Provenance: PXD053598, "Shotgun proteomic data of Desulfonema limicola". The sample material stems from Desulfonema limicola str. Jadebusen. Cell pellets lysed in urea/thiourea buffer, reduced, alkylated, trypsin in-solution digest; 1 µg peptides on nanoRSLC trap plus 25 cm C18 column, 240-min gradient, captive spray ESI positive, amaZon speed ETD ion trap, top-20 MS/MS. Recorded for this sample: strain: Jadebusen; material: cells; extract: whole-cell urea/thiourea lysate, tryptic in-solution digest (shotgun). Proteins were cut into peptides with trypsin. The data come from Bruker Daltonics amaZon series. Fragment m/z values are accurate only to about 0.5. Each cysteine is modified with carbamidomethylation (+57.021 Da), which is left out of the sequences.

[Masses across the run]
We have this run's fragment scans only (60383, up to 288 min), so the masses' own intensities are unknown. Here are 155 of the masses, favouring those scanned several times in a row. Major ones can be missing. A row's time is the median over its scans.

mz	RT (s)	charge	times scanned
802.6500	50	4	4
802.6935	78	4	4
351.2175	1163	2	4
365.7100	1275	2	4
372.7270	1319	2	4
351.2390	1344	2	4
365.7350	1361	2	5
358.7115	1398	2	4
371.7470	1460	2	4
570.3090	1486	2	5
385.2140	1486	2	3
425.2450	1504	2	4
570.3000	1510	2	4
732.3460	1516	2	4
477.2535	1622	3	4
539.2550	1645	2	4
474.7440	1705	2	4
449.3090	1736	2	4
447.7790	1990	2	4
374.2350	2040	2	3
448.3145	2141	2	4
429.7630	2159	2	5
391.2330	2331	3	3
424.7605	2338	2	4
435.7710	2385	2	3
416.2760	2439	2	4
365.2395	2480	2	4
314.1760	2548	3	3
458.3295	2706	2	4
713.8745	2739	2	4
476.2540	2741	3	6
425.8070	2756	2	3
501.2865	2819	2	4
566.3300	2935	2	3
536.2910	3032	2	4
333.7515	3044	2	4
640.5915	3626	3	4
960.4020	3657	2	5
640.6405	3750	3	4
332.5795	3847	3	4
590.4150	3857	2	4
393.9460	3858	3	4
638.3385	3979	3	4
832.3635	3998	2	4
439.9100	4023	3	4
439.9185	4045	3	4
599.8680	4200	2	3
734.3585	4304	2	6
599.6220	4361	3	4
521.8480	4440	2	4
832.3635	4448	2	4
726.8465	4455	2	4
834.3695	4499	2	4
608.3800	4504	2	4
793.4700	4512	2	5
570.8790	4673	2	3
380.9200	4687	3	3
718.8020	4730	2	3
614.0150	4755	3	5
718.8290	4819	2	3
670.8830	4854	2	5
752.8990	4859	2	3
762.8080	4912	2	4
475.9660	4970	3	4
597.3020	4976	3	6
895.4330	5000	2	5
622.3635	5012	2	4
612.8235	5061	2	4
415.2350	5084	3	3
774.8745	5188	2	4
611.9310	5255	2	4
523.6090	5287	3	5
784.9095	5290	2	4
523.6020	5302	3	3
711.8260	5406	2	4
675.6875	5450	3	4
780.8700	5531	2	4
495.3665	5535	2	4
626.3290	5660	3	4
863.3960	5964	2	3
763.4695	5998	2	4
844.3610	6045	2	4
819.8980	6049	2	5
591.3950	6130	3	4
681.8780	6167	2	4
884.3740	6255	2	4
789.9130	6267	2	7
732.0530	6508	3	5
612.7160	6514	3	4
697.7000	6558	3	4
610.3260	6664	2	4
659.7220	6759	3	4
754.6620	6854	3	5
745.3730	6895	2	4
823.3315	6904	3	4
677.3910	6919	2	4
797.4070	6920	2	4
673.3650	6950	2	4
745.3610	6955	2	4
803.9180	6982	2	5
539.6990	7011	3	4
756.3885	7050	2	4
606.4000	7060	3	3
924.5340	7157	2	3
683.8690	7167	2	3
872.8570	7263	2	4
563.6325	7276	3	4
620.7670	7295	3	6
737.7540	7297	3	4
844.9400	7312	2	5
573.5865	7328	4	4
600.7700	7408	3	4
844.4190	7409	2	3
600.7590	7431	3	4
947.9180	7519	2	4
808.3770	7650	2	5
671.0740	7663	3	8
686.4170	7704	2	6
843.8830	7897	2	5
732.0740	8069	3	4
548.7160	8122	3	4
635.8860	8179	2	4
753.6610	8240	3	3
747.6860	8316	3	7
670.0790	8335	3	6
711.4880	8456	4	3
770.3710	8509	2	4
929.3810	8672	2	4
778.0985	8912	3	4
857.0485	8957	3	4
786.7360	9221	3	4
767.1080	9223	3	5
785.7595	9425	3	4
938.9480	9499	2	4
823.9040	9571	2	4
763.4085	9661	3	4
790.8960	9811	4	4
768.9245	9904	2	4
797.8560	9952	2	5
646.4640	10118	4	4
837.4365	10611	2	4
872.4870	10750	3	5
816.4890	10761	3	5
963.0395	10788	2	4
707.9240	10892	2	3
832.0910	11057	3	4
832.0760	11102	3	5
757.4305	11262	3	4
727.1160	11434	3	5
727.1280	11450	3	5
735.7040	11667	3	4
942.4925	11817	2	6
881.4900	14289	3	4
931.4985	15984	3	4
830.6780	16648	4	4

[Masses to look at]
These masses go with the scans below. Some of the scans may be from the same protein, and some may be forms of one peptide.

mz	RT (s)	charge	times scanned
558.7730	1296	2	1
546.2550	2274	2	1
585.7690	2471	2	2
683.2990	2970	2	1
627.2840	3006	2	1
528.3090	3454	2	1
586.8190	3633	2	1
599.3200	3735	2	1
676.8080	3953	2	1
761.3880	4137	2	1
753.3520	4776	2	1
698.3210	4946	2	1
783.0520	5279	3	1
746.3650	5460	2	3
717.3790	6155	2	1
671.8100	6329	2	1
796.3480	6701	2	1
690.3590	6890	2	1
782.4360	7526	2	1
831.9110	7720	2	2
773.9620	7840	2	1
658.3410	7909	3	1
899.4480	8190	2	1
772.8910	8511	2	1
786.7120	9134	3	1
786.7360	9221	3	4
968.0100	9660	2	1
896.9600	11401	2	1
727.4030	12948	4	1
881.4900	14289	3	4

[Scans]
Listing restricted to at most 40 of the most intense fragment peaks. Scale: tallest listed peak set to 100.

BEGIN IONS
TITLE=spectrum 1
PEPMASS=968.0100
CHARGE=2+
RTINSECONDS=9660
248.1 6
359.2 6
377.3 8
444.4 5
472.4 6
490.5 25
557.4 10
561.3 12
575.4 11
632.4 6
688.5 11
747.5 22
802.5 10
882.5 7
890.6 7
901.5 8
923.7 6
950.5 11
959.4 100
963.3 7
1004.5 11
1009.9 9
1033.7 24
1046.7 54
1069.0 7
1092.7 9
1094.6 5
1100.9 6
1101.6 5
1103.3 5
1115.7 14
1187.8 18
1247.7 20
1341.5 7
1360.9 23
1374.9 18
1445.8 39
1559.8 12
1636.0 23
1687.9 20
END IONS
Leading candidate: TAFAAIINSDIADAALETK
Posterior probability: 99%
Ion assignments:
959.4: precursor-H2O 2+
1046.7: y10
1445.8: b15
490.5: y4
1360.9: y13
747.5: y7
1247.7: y12
1687.9: b17
1374.9: b14
1115.7: y11-H2O
561.3: y5
575.4: b6
1004.5: b10
688.5: b7
802.5: b8
557.4: b6-H2O
377.3: y3
248.1: y2
472.4: y4-H2O
632.4: y6
359.2: y3-H2O
444.4: b5-H2O

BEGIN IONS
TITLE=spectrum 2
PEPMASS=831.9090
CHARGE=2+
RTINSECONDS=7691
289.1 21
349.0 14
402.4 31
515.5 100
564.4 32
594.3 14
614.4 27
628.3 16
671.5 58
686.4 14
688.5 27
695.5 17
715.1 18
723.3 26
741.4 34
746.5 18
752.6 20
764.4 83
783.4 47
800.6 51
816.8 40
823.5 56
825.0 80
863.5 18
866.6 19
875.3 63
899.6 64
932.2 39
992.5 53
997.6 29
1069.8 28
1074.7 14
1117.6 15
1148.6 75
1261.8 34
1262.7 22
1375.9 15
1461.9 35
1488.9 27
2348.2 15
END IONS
Leading candidate: AYDEDGIVEGVILNR
Posterior probability: 99%
Ion assignments:
515.5: y4
764.4: b7
1148.6: b11
899.6: y8
671.5: y6
992.5: b9
800.6: y7
1261.8: b12
402.4: y3
1069.8: y10
614.4: y5
1488.9: b14
1262.7: b12 isotope
863.5: b8
715.1: y13 2+
746.5: b7-H2O
594.3: b5

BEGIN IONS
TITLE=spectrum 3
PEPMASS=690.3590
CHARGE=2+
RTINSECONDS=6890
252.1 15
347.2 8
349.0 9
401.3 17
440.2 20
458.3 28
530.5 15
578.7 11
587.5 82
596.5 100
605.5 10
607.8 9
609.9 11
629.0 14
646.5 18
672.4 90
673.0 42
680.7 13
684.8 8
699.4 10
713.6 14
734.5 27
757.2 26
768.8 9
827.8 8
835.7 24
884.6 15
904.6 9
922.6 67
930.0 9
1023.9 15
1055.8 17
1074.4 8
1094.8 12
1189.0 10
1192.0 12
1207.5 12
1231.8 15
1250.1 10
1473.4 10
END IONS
Leading candidate: MGPATSTFGEILR
Posterior probability: 99%
Ion assignments:
596.5: y11 2+
587.5: y5
922.6: y8
458.3: b5
734.5: y6
835.7: y7
440.2: b5-H2O
646.5: b7
401.3: y3
530.5: y4
1231.8: y12-NH3
1023.9: y9
1094.8: y10
1192.0: y11
904.6: y8-H2O
1074.4: b11-H2O

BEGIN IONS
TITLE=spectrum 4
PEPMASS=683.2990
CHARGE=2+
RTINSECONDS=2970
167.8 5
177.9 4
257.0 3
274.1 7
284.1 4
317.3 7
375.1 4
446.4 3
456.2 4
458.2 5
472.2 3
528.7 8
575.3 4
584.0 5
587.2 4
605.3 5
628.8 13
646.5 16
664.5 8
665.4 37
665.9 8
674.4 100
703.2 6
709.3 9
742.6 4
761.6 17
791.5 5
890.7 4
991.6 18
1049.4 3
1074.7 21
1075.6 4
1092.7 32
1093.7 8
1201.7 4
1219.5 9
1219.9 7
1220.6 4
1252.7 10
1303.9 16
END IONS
Leading candidate: LCTTEDAEEGIK
Posterior probability: 99%
Ion assignments:
674.4: precursor-H2O 2+
1092.7: y10
1074.7: y10-H2O
991.6: y9
761.6: y7
646.5: y6
1252.7: y11
1219.5: b11
1093.7: y10 isotope
274.1: b2
317.3: y3
458.2: b4-H2O
791.5: b7
605.3: b5
575.3: y5
375.1: b3
890.7: y8
587.2: b5-H2O
1201.7: b11-H2O
1049.4: b9
446.4: y4

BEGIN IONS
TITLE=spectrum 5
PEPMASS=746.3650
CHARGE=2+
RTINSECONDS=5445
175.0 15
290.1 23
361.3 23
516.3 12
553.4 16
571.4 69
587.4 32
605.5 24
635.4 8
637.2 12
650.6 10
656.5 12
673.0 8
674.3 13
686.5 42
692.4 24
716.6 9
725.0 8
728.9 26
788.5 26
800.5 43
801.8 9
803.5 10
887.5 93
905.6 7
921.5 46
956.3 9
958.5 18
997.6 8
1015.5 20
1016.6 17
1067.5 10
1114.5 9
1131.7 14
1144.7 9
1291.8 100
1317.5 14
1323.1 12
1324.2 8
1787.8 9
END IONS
Leading candidate: SIFEGASNDPIADR
Posterior probability: 99%
Ion assignments:
1291.8: y12
887.5: y8
571.4: y5
921.5: b9
800.5: y7
686.5: y6
587.4: b6-H2O
788.5: b8-H2O
605.5: b6
692.4: b7
361.3: y3
290.1: y2
1015.5: y10
958.5: y9
553.4: y5-H2O
175.0: y1
1317.5: b13
1131.7: b11
674.3: b7-H2O
516.3: b5-H2O
1144.7: y11
1114.5: b11-NH3
997.6: y10-H2O

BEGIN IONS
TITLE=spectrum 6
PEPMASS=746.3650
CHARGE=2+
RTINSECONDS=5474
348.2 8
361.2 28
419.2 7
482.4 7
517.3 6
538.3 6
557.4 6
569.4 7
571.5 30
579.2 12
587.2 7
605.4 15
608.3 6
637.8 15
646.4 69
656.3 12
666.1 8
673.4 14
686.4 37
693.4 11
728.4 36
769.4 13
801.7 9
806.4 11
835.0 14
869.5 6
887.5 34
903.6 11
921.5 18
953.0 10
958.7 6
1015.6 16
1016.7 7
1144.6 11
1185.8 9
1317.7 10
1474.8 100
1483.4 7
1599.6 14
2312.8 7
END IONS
The same precursor as scan 5 and at about the same time. The peaks in common include that scan's b13, y3, y5, y6, y8, y9, y10 and y11.
Leading candidate: SIFEGASNDPIADR
Posterior probability: 99%
Ion assignments:
646.4: y12 2+
686.4: y6
887.5: y8
571.5: y5
361.2: y3
921.5: b9
1015.6: y10
605.4: b6
1144.6: y11
903.6: b9-H2O
806.4: b8
1317.7: b13
1185.8: b12-NH3
348.2: b3
587.2: b6-H2O
1016.7: y10 isotope
517.3: b5-NH3
958.7: y9
869.5: y8-H2O

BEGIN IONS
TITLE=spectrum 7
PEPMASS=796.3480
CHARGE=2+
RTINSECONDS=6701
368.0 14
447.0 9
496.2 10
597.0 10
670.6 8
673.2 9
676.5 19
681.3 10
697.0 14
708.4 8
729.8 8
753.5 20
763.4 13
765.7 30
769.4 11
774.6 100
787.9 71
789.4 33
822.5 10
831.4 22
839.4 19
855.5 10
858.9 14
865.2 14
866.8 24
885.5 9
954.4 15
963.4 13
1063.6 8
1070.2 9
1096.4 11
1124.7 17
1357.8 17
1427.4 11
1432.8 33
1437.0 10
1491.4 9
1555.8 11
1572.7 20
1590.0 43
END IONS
Leading candidate: AYNFDDIDQDTFK
Posterior probability: 90%
Ion assignments:
753.5: y6
839.4: b7
1357.8: y11
954.4: b8
1096.4: y9
822.5: b7-NH3
496.2: b4
670.6: y11-H2O 2+
708.4: b6-H2O

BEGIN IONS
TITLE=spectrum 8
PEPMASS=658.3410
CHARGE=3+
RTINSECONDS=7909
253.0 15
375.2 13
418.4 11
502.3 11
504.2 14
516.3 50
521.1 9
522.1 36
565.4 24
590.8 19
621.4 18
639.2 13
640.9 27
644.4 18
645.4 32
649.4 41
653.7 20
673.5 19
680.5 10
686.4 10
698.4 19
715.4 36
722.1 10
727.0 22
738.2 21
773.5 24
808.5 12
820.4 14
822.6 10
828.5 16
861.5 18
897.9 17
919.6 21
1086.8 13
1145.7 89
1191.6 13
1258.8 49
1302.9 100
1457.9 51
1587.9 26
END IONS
Leading candidate: DHPDAFHVLLIAQEPDR
Posterior probability: 99%
Ion assignments:
1145.7: b10
1457.9: b13
516.3: y4
1258.8: b11
715.4: y6
645.4: y11 2+
919.6: b8
698.4: y6-NH3
644.4: y5
828.5: y7
820.4: b7

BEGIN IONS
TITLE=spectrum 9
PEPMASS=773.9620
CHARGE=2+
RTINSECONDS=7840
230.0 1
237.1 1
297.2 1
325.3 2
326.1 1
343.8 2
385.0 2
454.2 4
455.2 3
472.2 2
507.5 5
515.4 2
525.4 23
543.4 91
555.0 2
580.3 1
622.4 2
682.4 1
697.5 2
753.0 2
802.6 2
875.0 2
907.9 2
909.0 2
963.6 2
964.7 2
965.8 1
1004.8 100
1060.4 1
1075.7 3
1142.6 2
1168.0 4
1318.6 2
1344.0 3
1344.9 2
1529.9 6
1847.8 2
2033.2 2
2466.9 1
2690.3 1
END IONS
Leading candidate: LAEASAPPILPVAIGK
Posterior probability: 99%
Ion assignments:
1004.8: y10
543.4: b6
525.4: b6-H2O
454.2: b5-H2O
1075.7: y11
1344.0: b14
385.0: b4
472.2: b5
622.4: b7-H2O
963.6: b10
697.5: y7

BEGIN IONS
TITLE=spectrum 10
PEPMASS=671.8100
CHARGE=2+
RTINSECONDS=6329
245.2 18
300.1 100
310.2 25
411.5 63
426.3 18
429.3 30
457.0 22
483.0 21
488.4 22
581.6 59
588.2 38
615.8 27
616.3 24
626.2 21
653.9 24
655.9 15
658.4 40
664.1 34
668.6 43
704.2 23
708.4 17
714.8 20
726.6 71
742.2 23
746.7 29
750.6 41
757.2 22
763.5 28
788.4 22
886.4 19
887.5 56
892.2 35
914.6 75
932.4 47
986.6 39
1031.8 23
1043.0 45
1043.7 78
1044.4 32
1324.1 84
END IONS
Leading candidate: IWEDMSGITYK
Posterior probability: 99%
Ion assignments:
300.1: b2
1043.7: y9
914.6: y8
411.5: y3
581.6: y5
932.4: b8
668.6: y6
429.3: b3
310.2: y2

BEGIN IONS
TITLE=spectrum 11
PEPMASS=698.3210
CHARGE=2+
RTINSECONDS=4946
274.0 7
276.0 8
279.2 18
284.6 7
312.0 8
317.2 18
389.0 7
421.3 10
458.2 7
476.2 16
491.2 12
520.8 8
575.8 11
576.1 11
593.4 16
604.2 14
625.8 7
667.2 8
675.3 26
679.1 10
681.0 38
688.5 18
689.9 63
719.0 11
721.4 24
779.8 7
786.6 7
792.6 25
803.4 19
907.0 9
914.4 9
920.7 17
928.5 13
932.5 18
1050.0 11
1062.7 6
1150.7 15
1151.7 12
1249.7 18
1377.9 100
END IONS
Leading candidate: NMTEQAQEFGLK
Posterior probability: 99%
Ion assignments:
675.3: b6
792.6: y7
721.4: y6
803.4: b7
1249.7: b11
317.2: y3
932.5: b8
920.7: y8
476.2: b4
593.4: y5
1150.7: y10
604.2: b5
1151.7: y10 isotope
575.8: y10 2+
914.4: b8-H2O
786.6: b7-NH3
458.2: b4-H2O
1062.7: b9-NH3

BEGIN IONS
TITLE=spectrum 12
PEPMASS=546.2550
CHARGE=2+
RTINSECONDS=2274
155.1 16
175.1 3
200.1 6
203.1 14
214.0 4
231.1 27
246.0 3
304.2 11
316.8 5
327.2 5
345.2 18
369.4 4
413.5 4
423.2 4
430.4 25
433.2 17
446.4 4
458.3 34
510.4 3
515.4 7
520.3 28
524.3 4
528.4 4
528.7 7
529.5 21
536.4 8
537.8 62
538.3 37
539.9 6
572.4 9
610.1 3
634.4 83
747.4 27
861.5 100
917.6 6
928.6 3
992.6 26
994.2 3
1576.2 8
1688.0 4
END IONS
Leading candidate: VMNINSEER
Posterior probability: 99%
Ion assignments:
861.5: y7
634.4: y5
458.3: b4
520.3: y4
231.1: b2
747.4: y6
992.6: y8
345.2: b3
433.2: y3
203.1: a2
304.2: y2
572.4: b5
917.6: b8
327.2: b3-H2O
175.1: y1

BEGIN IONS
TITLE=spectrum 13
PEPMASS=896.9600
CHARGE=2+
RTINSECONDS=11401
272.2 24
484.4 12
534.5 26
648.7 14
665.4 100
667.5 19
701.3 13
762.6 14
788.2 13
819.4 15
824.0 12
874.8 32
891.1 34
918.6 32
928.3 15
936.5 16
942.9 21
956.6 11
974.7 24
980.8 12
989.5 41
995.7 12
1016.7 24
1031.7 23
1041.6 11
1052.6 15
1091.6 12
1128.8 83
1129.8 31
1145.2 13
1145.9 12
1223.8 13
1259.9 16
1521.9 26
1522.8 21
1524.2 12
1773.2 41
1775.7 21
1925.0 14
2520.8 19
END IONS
Leading candidate: DYLAAMPGVILDYVPR
Posterior probability: 99%
Ion assignments:
665.4: b6
1128.8: y10
918.6: b9
1129.8: y10 isotope
1521.9: b14
534.5: b5 or y4
272.2: y2
974.7: y8
1031.7: y9 or b10
1522.8: b14 isotope
1259.9: y11
819.4: b8
762.6: y6 or b7

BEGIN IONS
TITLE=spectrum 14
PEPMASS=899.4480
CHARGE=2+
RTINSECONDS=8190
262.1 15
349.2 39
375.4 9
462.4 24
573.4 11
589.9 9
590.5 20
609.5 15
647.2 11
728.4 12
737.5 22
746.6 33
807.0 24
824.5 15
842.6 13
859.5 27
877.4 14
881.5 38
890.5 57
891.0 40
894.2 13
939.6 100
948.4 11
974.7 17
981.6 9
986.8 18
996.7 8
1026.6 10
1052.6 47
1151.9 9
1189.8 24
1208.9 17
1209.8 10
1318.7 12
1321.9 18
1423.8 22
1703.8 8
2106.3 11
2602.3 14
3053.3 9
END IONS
Leading candidate: NAYQIGVLDSQFSLSR
Posterior probability: 99%
Ion assignments:
939.6: y8
890.5: precursor-H2O 2+
1052.6: y9
349.2: b3
746.6: b7
859.5: b8
807.0: y14 2+
462.4: y4
1189.8: b11
1423.8: b13
737.5: y6
590.5: b5
1321.9: y12
974.7: b9
1208.9: y11
824.5: y7
609.5: y5
262.1: y2
842.6: b8-NH3 or y15 2+
1318.7: b12-H2O
728.4: b7-H2O
573.4: b5-NH3
1209.8: y11 isotope
375.4: y3
1151.9: y10

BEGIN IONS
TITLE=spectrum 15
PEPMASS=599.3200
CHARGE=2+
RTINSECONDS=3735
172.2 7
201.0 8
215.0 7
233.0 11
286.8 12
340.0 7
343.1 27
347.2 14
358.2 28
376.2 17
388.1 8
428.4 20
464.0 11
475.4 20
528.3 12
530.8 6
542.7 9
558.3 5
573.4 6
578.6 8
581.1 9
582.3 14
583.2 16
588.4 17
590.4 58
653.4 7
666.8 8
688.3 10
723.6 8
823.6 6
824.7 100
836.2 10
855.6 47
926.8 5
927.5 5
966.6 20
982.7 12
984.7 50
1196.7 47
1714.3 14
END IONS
Leading candidate: AAEAPGLLQDGR
Posterior probability: 99%
Ion assignments:
590.4: precursor-H2O 2+
855.6: y8
343.1: b4
428.4: y8 2+
966.6: b10
475.4: y4
588.4: y5
347.2: y3
528.3: y10 2+
464.0: y9 2+
723.6: b8
823.6: a9
926.8: y9

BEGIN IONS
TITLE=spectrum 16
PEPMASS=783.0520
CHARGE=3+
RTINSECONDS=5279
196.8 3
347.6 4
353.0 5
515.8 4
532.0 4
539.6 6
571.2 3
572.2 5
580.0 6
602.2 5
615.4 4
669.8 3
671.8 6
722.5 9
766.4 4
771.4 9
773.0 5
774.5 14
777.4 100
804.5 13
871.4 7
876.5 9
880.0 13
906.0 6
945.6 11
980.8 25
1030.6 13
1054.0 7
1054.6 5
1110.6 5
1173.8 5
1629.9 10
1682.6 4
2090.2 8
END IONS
Leading candidate: QLSEMESVTLAKPEASGETPDK
Posterior probability: 90%
Ion assignments:
777.4: precursor-H2O 3+
804.5: y8
1030.6: y10
880.0: y17 2+ or b17 2+
945.6: y18 2+
1629.9: y16
722.5: y14 2+
876.5: a8
671.8: y13 2+
580.0: y11 2+
515.8: y10 2+
615.4: y12 2+

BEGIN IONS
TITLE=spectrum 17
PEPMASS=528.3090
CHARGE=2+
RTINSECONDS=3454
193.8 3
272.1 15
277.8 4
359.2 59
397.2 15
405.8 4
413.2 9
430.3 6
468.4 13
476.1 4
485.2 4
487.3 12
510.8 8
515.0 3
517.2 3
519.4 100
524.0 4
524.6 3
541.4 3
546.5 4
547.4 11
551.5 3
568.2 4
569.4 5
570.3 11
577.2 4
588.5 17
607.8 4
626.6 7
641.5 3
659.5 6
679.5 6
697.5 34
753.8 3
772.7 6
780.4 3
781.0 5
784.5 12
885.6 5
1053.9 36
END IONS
Leading candidate: AVIIATGASPR
Posterior probability: 99%
Ion assignments:
519.4: precursor-H2O 2+
359.2: y3
697.5: b8
588.5: y6
397.2: b4
272.1: y2
468.4: b5
784.5: b9
487.3: y5
570.3: y6-H2O
413.2: y4-NH3
626.6: b7
430.3: y4
679.5: b8-H2O
659.5: y7
885.6: y9
569.4: b6
551.5: b6-H2O
641.5: y7-H2O
541.4: a6

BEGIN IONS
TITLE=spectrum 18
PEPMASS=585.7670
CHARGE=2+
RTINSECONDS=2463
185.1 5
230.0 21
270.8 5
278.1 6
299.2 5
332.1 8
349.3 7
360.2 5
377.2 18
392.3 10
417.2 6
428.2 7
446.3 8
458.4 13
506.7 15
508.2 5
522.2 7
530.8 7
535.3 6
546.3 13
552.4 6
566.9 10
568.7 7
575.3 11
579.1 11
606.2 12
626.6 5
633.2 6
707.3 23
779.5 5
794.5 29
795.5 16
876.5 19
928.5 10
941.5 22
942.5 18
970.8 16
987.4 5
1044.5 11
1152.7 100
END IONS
Leading candidate: TGAFSEGENMK
Posterior probability: 99%
Ion assignments:
794.5: y7
707.3: y6
941.5: y8
230.0: b3
876.5: b9-NH3
377.2: b4
795.5: y7 isotope
506.7: y9 2+
575.3: b6-H2O
392.3: y3
446.3: b5-H2O
349.3: a4
535.3: y10 2+
633.2: b7-NH3
278.1: y2
779.5: b8
360.2: b4-NH3

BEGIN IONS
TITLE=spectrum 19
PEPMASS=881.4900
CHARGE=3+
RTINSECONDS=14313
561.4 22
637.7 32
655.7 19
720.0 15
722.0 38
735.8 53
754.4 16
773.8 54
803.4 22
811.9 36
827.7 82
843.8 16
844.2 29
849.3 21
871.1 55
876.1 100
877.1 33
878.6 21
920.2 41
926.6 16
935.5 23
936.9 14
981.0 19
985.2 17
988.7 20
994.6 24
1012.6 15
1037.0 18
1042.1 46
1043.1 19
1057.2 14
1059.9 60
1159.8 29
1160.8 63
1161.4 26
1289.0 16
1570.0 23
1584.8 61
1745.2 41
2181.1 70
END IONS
Leading candidate: NPIHVLESALMGAHIATIPFNVLGK
Posterior probability: 99%
Ion assignments:
827.7: b16 2+
2181.1: y21
1059.9: y10
773.8: y22 3+
735.8: b14 2+
920.2: y18 2+
1159.8: y22 2+
803.4: b7
561.4: b5
878.6: b17 2+
988.7: y9
655.7: y12 2+
985.2: y19 2+
843.8: y24 3+
1057.2: b20 2+

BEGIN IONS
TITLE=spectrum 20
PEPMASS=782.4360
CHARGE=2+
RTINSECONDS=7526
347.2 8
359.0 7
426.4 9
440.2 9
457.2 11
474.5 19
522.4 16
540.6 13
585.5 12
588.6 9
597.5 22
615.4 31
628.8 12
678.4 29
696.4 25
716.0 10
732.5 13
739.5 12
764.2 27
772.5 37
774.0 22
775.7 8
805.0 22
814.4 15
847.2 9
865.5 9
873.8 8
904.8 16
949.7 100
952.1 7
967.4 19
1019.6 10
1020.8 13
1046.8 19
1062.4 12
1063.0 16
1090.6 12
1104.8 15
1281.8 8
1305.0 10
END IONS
Leading candidate: MAGELLPGVLHVTAR
Posterior probability: 99%
Ion assignments:
949.7: y9
615.4: b6
678.4: y6-H2O
696.4: y6
597.5: b6-H2O
1062.4: y10
1305.0: y12
588.6: y11 2+
347.2: y3

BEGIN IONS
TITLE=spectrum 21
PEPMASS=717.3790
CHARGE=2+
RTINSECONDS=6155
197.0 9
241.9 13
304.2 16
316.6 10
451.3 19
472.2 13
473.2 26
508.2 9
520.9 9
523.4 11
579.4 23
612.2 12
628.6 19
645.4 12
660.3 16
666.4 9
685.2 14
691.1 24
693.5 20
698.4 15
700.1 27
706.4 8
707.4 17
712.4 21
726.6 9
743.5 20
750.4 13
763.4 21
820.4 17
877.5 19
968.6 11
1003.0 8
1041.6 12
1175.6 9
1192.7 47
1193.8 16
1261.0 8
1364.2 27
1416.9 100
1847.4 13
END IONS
Leading candidate: LKEWNALQFER
Posterior probability: 99%
Ion assignments:
1192.7: y9
579.4: y4
763.4: y6
451.3: y3
877.5: y7
304.2: y2
1193.8: y9 isotope
523.4: y8-H2O 2+
1175.6: y9-NH3

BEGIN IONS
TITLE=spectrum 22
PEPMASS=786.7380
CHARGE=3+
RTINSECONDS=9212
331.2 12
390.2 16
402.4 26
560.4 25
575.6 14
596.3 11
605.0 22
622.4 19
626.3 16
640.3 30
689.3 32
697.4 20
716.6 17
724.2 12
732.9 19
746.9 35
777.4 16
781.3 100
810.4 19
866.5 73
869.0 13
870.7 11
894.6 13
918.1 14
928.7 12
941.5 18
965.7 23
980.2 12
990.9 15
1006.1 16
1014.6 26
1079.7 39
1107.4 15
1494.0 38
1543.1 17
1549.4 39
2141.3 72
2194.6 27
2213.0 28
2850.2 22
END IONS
Leading candidate: FKNPLMYAATAANVDEYGAIAK
Posterior probability: 98%
Ion assignments:
866.5: y8
2141.3: b20
1079.7: y10
746.9: b14 2+
640.3: b12 2+
1014.6: b19 2+
402.4: y4
560.4: b10-H2O 2+
965.7: y9 or b8
605.0: b11 2+
697.4: y14 2+ or b13 2+
622.4: y6
732.9: y15 2+
941.5: b17-H2O 2+
894.6: b7
869.0: b16 2+
724.2: y15-H2O 2+
331.2: y3
596.3: b11-H2O 2+ or b11-NH3 2+

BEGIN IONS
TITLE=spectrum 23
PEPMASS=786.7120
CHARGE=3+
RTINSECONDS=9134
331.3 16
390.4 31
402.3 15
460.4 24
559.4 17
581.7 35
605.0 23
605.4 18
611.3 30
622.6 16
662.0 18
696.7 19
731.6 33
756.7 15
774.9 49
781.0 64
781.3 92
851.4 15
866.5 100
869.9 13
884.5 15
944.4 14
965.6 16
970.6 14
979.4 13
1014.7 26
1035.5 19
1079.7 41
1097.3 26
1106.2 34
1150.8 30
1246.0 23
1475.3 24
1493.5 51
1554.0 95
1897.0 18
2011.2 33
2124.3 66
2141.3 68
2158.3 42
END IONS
Same precursor as scan 22. Shared peaks include that scan's b11 2+, b19 2+, b20, y3, y4, y6, y8 and y10.
Leading candidate: FKNPLMYAATAANVDEYGAIAK
Posterior probability: 99%
Ion assignments:
866.5: y8
2141.3: b20
781.0: precursor-H2O 3+
1079.7: y10
1106.2: y21 2+
731.6: b6
390.4: b3
1150.8: y11
611.3: y12 2+
1014.7: b19 2+
1097.3: y21-H2O 2+
605.0: b11 2+
662.0: y13 2+
965.6: y9 or b8
622.6: y6
331.3: y3
402.3: y4
979.4: b18 2+

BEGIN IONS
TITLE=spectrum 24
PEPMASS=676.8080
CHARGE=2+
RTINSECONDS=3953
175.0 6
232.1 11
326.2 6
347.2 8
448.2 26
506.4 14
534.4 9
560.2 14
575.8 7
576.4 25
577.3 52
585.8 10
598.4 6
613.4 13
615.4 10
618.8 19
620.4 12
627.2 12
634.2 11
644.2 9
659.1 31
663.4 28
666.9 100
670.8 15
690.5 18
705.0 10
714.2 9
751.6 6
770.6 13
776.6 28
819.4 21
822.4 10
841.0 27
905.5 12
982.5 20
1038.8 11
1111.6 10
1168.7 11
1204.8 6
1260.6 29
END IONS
Leading candidate: IAGEYEIETDGR
Posterior probability: 99%
Ion assignments:
577.3: y5
776.6: b7
663.4: b6
448.2: y4
819.4: y7
982.5: y8
690.5: y6
506.4: a5
560.2: y5-NH3
905.5: b8
620.4: y11 2+
1168.7: y10
232.1: y2
1111.6: y9
534.4: b5
347.2: y3
575.8: y10-H2O 2+
175.0: y1

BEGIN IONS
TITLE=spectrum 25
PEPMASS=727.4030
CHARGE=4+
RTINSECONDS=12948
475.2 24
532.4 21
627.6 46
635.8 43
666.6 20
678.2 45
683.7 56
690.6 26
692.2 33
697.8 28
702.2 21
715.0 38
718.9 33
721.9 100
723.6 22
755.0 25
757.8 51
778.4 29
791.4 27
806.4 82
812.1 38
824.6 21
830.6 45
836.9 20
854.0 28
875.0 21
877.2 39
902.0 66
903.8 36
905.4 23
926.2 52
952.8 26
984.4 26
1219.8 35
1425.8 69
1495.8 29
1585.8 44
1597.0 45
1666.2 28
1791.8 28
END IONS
Leading candidate: none found

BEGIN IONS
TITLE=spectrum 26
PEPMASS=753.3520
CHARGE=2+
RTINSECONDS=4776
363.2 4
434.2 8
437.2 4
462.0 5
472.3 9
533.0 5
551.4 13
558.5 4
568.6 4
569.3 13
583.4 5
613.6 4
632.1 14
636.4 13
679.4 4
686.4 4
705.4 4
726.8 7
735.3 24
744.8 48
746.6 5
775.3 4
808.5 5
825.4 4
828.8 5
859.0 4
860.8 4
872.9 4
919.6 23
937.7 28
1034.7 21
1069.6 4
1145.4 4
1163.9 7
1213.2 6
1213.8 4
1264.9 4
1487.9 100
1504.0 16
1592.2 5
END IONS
Leading candidate: QLTEDPWTTASEK
Posterior probability: 99%
Ion assignments:
744.8: precursor-H2O 2+
919.6: y8
1034.7: y9
569.3: b5-H2O
636.4: y6
472.3: b4
434.2: y4
1213.8: b11-NH3
363.2: y3

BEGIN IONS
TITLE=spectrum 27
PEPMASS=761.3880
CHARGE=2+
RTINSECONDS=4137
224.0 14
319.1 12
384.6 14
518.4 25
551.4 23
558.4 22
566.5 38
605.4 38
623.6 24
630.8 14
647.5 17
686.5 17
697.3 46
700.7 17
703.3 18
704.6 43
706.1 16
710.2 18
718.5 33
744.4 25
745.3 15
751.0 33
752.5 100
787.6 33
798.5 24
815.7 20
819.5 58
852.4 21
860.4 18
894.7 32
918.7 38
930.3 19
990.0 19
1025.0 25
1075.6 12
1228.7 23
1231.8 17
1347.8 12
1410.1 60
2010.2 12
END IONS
Leading candidate: LYQQGIITSAQGSR
Posterior probability: 99%
Ion assignments:
752.5: precursor-H2O 2+
819.5: y8
605.4: y6
518.4: y5
623.6: y12 2+
798.5: b7-H2O
1228.7: y12-NH3
703.3: b6
686.5: b6-NH3
319.1: y3
1075.6: b10
1347.8: b13

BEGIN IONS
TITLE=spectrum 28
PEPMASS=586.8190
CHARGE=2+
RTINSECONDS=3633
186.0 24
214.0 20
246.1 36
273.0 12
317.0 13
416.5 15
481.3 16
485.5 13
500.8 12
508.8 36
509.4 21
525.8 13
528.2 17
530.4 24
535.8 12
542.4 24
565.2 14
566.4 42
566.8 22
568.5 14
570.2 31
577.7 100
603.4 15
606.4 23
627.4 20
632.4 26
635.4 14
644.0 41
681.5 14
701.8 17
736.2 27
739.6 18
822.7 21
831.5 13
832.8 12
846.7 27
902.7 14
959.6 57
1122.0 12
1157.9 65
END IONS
Leading candidate: NVGANTSLGIAR
Posterior probability: 99%
Ion assignments:
577.7: precursor-H2O 2+
959.6: y10
644.0: b7
246.1: y2
186.0: a2
627.4: b7-NH3
214.0: b2
416.5: y8 2+ or y4
831.5: y8

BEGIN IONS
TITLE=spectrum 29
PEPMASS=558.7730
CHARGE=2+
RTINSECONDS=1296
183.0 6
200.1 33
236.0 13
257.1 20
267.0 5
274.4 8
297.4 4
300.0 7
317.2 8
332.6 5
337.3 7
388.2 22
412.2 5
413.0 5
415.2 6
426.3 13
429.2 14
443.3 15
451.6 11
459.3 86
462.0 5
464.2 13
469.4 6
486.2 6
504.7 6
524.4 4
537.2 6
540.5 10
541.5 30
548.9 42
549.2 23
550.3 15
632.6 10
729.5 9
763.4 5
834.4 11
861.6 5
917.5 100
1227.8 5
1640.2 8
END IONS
Leading candidate: AKPGMEDNVR
Posterior probability: 99%
Ion assignments:
917.5: y8
459.3: y8 2+
200.1: b2
388.2: y3
257.1: y2-NH3
632.6: y5
729.5: b7
274.4: y2
337.3: b4-NH3
486.2: y4-NH3
183.0: b2-NH3
763.4: y6
297.4: b3

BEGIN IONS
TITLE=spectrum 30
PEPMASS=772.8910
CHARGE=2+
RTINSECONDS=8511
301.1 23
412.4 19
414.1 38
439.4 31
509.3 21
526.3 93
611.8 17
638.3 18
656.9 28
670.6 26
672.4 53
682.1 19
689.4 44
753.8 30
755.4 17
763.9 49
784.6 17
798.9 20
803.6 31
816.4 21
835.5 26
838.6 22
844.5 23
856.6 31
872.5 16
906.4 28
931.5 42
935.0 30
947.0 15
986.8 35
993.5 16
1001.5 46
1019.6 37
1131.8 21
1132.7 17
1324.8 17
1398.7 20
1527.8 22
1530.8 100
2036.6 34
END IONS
Leading candidate: DNALLSEIYSYEK
Posterior probability: 99%
Ion assignments:
526.3: y4
672.4: y5-NH3
763.9: precursor-H2O 2+
1001.5: b9-H2O or y8-NH3
689.4: y5
931.5: y7
414.1: b4
1019.6: b9
856.6: b8
439.4: y3
301.1: b3
838.6: b8-H2O
509.3: y4-NH3 or b5-H2O
1131.8: y9
1398.7: b12
1132.7: y9 isotope

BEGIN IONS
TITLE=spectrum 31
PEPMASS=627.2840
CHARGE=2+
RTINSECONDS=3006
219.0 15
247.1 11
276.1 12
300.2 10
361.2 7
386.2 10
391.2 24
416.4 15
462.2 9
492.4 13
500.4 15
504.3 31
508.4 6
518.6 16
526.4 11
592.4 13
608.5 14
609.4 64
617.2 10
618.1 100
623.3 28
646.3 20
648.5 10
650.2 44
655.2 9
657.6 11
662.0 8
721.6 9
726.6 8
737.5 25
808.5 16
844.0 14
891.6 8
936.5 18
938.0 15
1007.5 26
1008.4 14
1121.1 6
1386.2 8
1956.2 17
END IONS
Leading candidate: FVAQANMTDEK
Posterior probability: 99%
Ion assignments:
618.1: precursor-H2O 2+
504.3: y9 2+
623.3: y5
1007.5: y9
737.5: y6
391.2: y3
936.5: y8
808.5: y7
500.4: b5-NH3
1008.4: y9 isotope
492.4: y4
276.1: y2
247.1: b2
300.2: b3-H2O

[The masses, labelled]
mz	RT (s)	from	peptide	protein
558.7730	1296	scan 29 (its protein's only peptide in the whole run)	AKPGMEDNVR	Antibiotic biosynthesis monooxygenase (A0A975B9P2) (rests on one peptide)
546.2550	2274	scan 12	VMNINSEER	rpsA1
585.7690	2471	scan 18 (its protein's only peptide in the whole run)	TGAFSEGENMK	TerD domain-containing protein (A0A975B820) (rests on one peptide)
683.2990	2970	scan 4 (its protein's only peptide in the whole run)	LCTTEDAEEGIK	Enoyl-CoA hydratase domain-containing protein 3, mitochondrial (A0A975BCG7) (rests on one peptide)
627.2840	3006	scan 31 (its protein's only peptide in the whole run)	FVAQANMTDEK	acsA1 (rests on one peptide)
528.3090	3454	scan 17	AVIIATGASPR	trxB1
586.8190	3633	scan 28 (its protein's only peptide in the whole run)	NVGANTSLGIAR	Amino acid ABC transporter substrate-binding protein (A0A975B3K6) (rests on one peptide)
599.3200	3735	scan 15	AAEAPGLLQDGR	TRAP transporter, receptor protein (A0A975B666)
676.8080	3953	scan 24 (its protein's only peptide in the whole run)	IAGEYEIETDGR	cooS (rests on one peptide)
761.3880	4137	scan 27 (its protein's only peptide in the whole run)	LYQQGIITSAQGSR	UPF0175 (A0A975BA89) (rests on one peptide)
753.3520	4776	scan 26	QLTEDPWTTASEK	rpsA1
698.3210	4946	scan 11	NMTEQAQEFGLK	trxB1
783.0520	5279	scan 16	QLSEMESVTLAKPEASGETPDK	por
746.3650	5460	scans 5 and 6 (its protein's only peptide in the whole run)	SIFEGASNDPIADR	rnfG2 (rests on one peptide)
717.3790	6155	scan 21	LKEWNALQFER	cdhE
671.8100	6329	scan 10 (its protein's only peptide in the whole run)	IWEDMSGITYK	Glucosyltransferase-I (A0A975BD13) (rests on one peptide)
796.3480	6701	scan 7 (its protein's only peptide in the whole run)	AYNFDDIDQDTFK	Poly(3-hydroxyalkanoate) polymerase subunit PhaE (A0A975GH60) (rests on one peptide)
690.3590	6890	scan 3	MGPATSTFGEILR	rpsA1
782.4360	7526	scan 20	MAGELLPGVLHVTAR	por
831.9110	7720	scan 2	AYDEDGIVEGVILNR	rpsA1
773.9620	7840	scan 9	LAEASAPPILPVAIGK	cdhE
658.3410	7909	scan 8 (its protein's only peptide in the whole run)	DHPDAFHVLLIAQEPDR	Cytidylate kinase-like family protein (A0A975B8A5) (rests on one peptide)
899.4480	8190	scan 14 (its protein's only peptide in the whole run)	NAYQIGVLDSQFSLSR	Uncharacterized protein (A0A975GGM2) (rests on one peptide)
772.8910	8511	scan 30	DNALLSEIYSYEK	por
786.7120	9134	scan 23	FKNPLMYAATAANVDEYGAIAK	cdhE
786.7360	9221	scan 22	FKNPLMYAATAANVDEYGAIAK	cdhE
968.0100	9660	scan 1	TAFAAIINSDIADAALETK	cdhE
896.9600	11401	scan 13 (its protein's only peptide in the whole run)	DYLAAMPGVILDYVPR	Uncharacterized protein (A0A975B3P2) (rests on one peptide)
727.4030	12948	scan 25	unknown	-
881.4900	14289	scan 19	NPIHVLESALMGAHIATIPFNVLGK	fsaA

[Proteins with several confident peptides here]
- Scans 1, 9, 21, 22 and 23: 4 peptides of Acetyl-CoA decarbonylase/synthase complex, subunit gamma (cdhE, A0A975B8R6). These scans cover residues 53-68, 92-121 and 177-198 of its 447 residues.
- Scans 2, 3, 12 and 26: 4 peptides of Small ribosomal subunit protein bS1 (rpsA1, A0A975B6P7). These scans cover residues 135-149, 294-306, 538-546 and 570-582 of its 595 residues.
- Scans 11 and 17: 2 peptides of Thioredoxin reductase (trxB1, A0A975B551). These scans cover residues 67-78 and 108-118 of its 308 residues.
- Scans 16, 20 and 30: 3 peptides of Pyruvate:ferredoxin oxidoreductase (por, A0A975B863). These scans cover residues 100-114, 938-950 and 1165-1186 of its 1186 residues.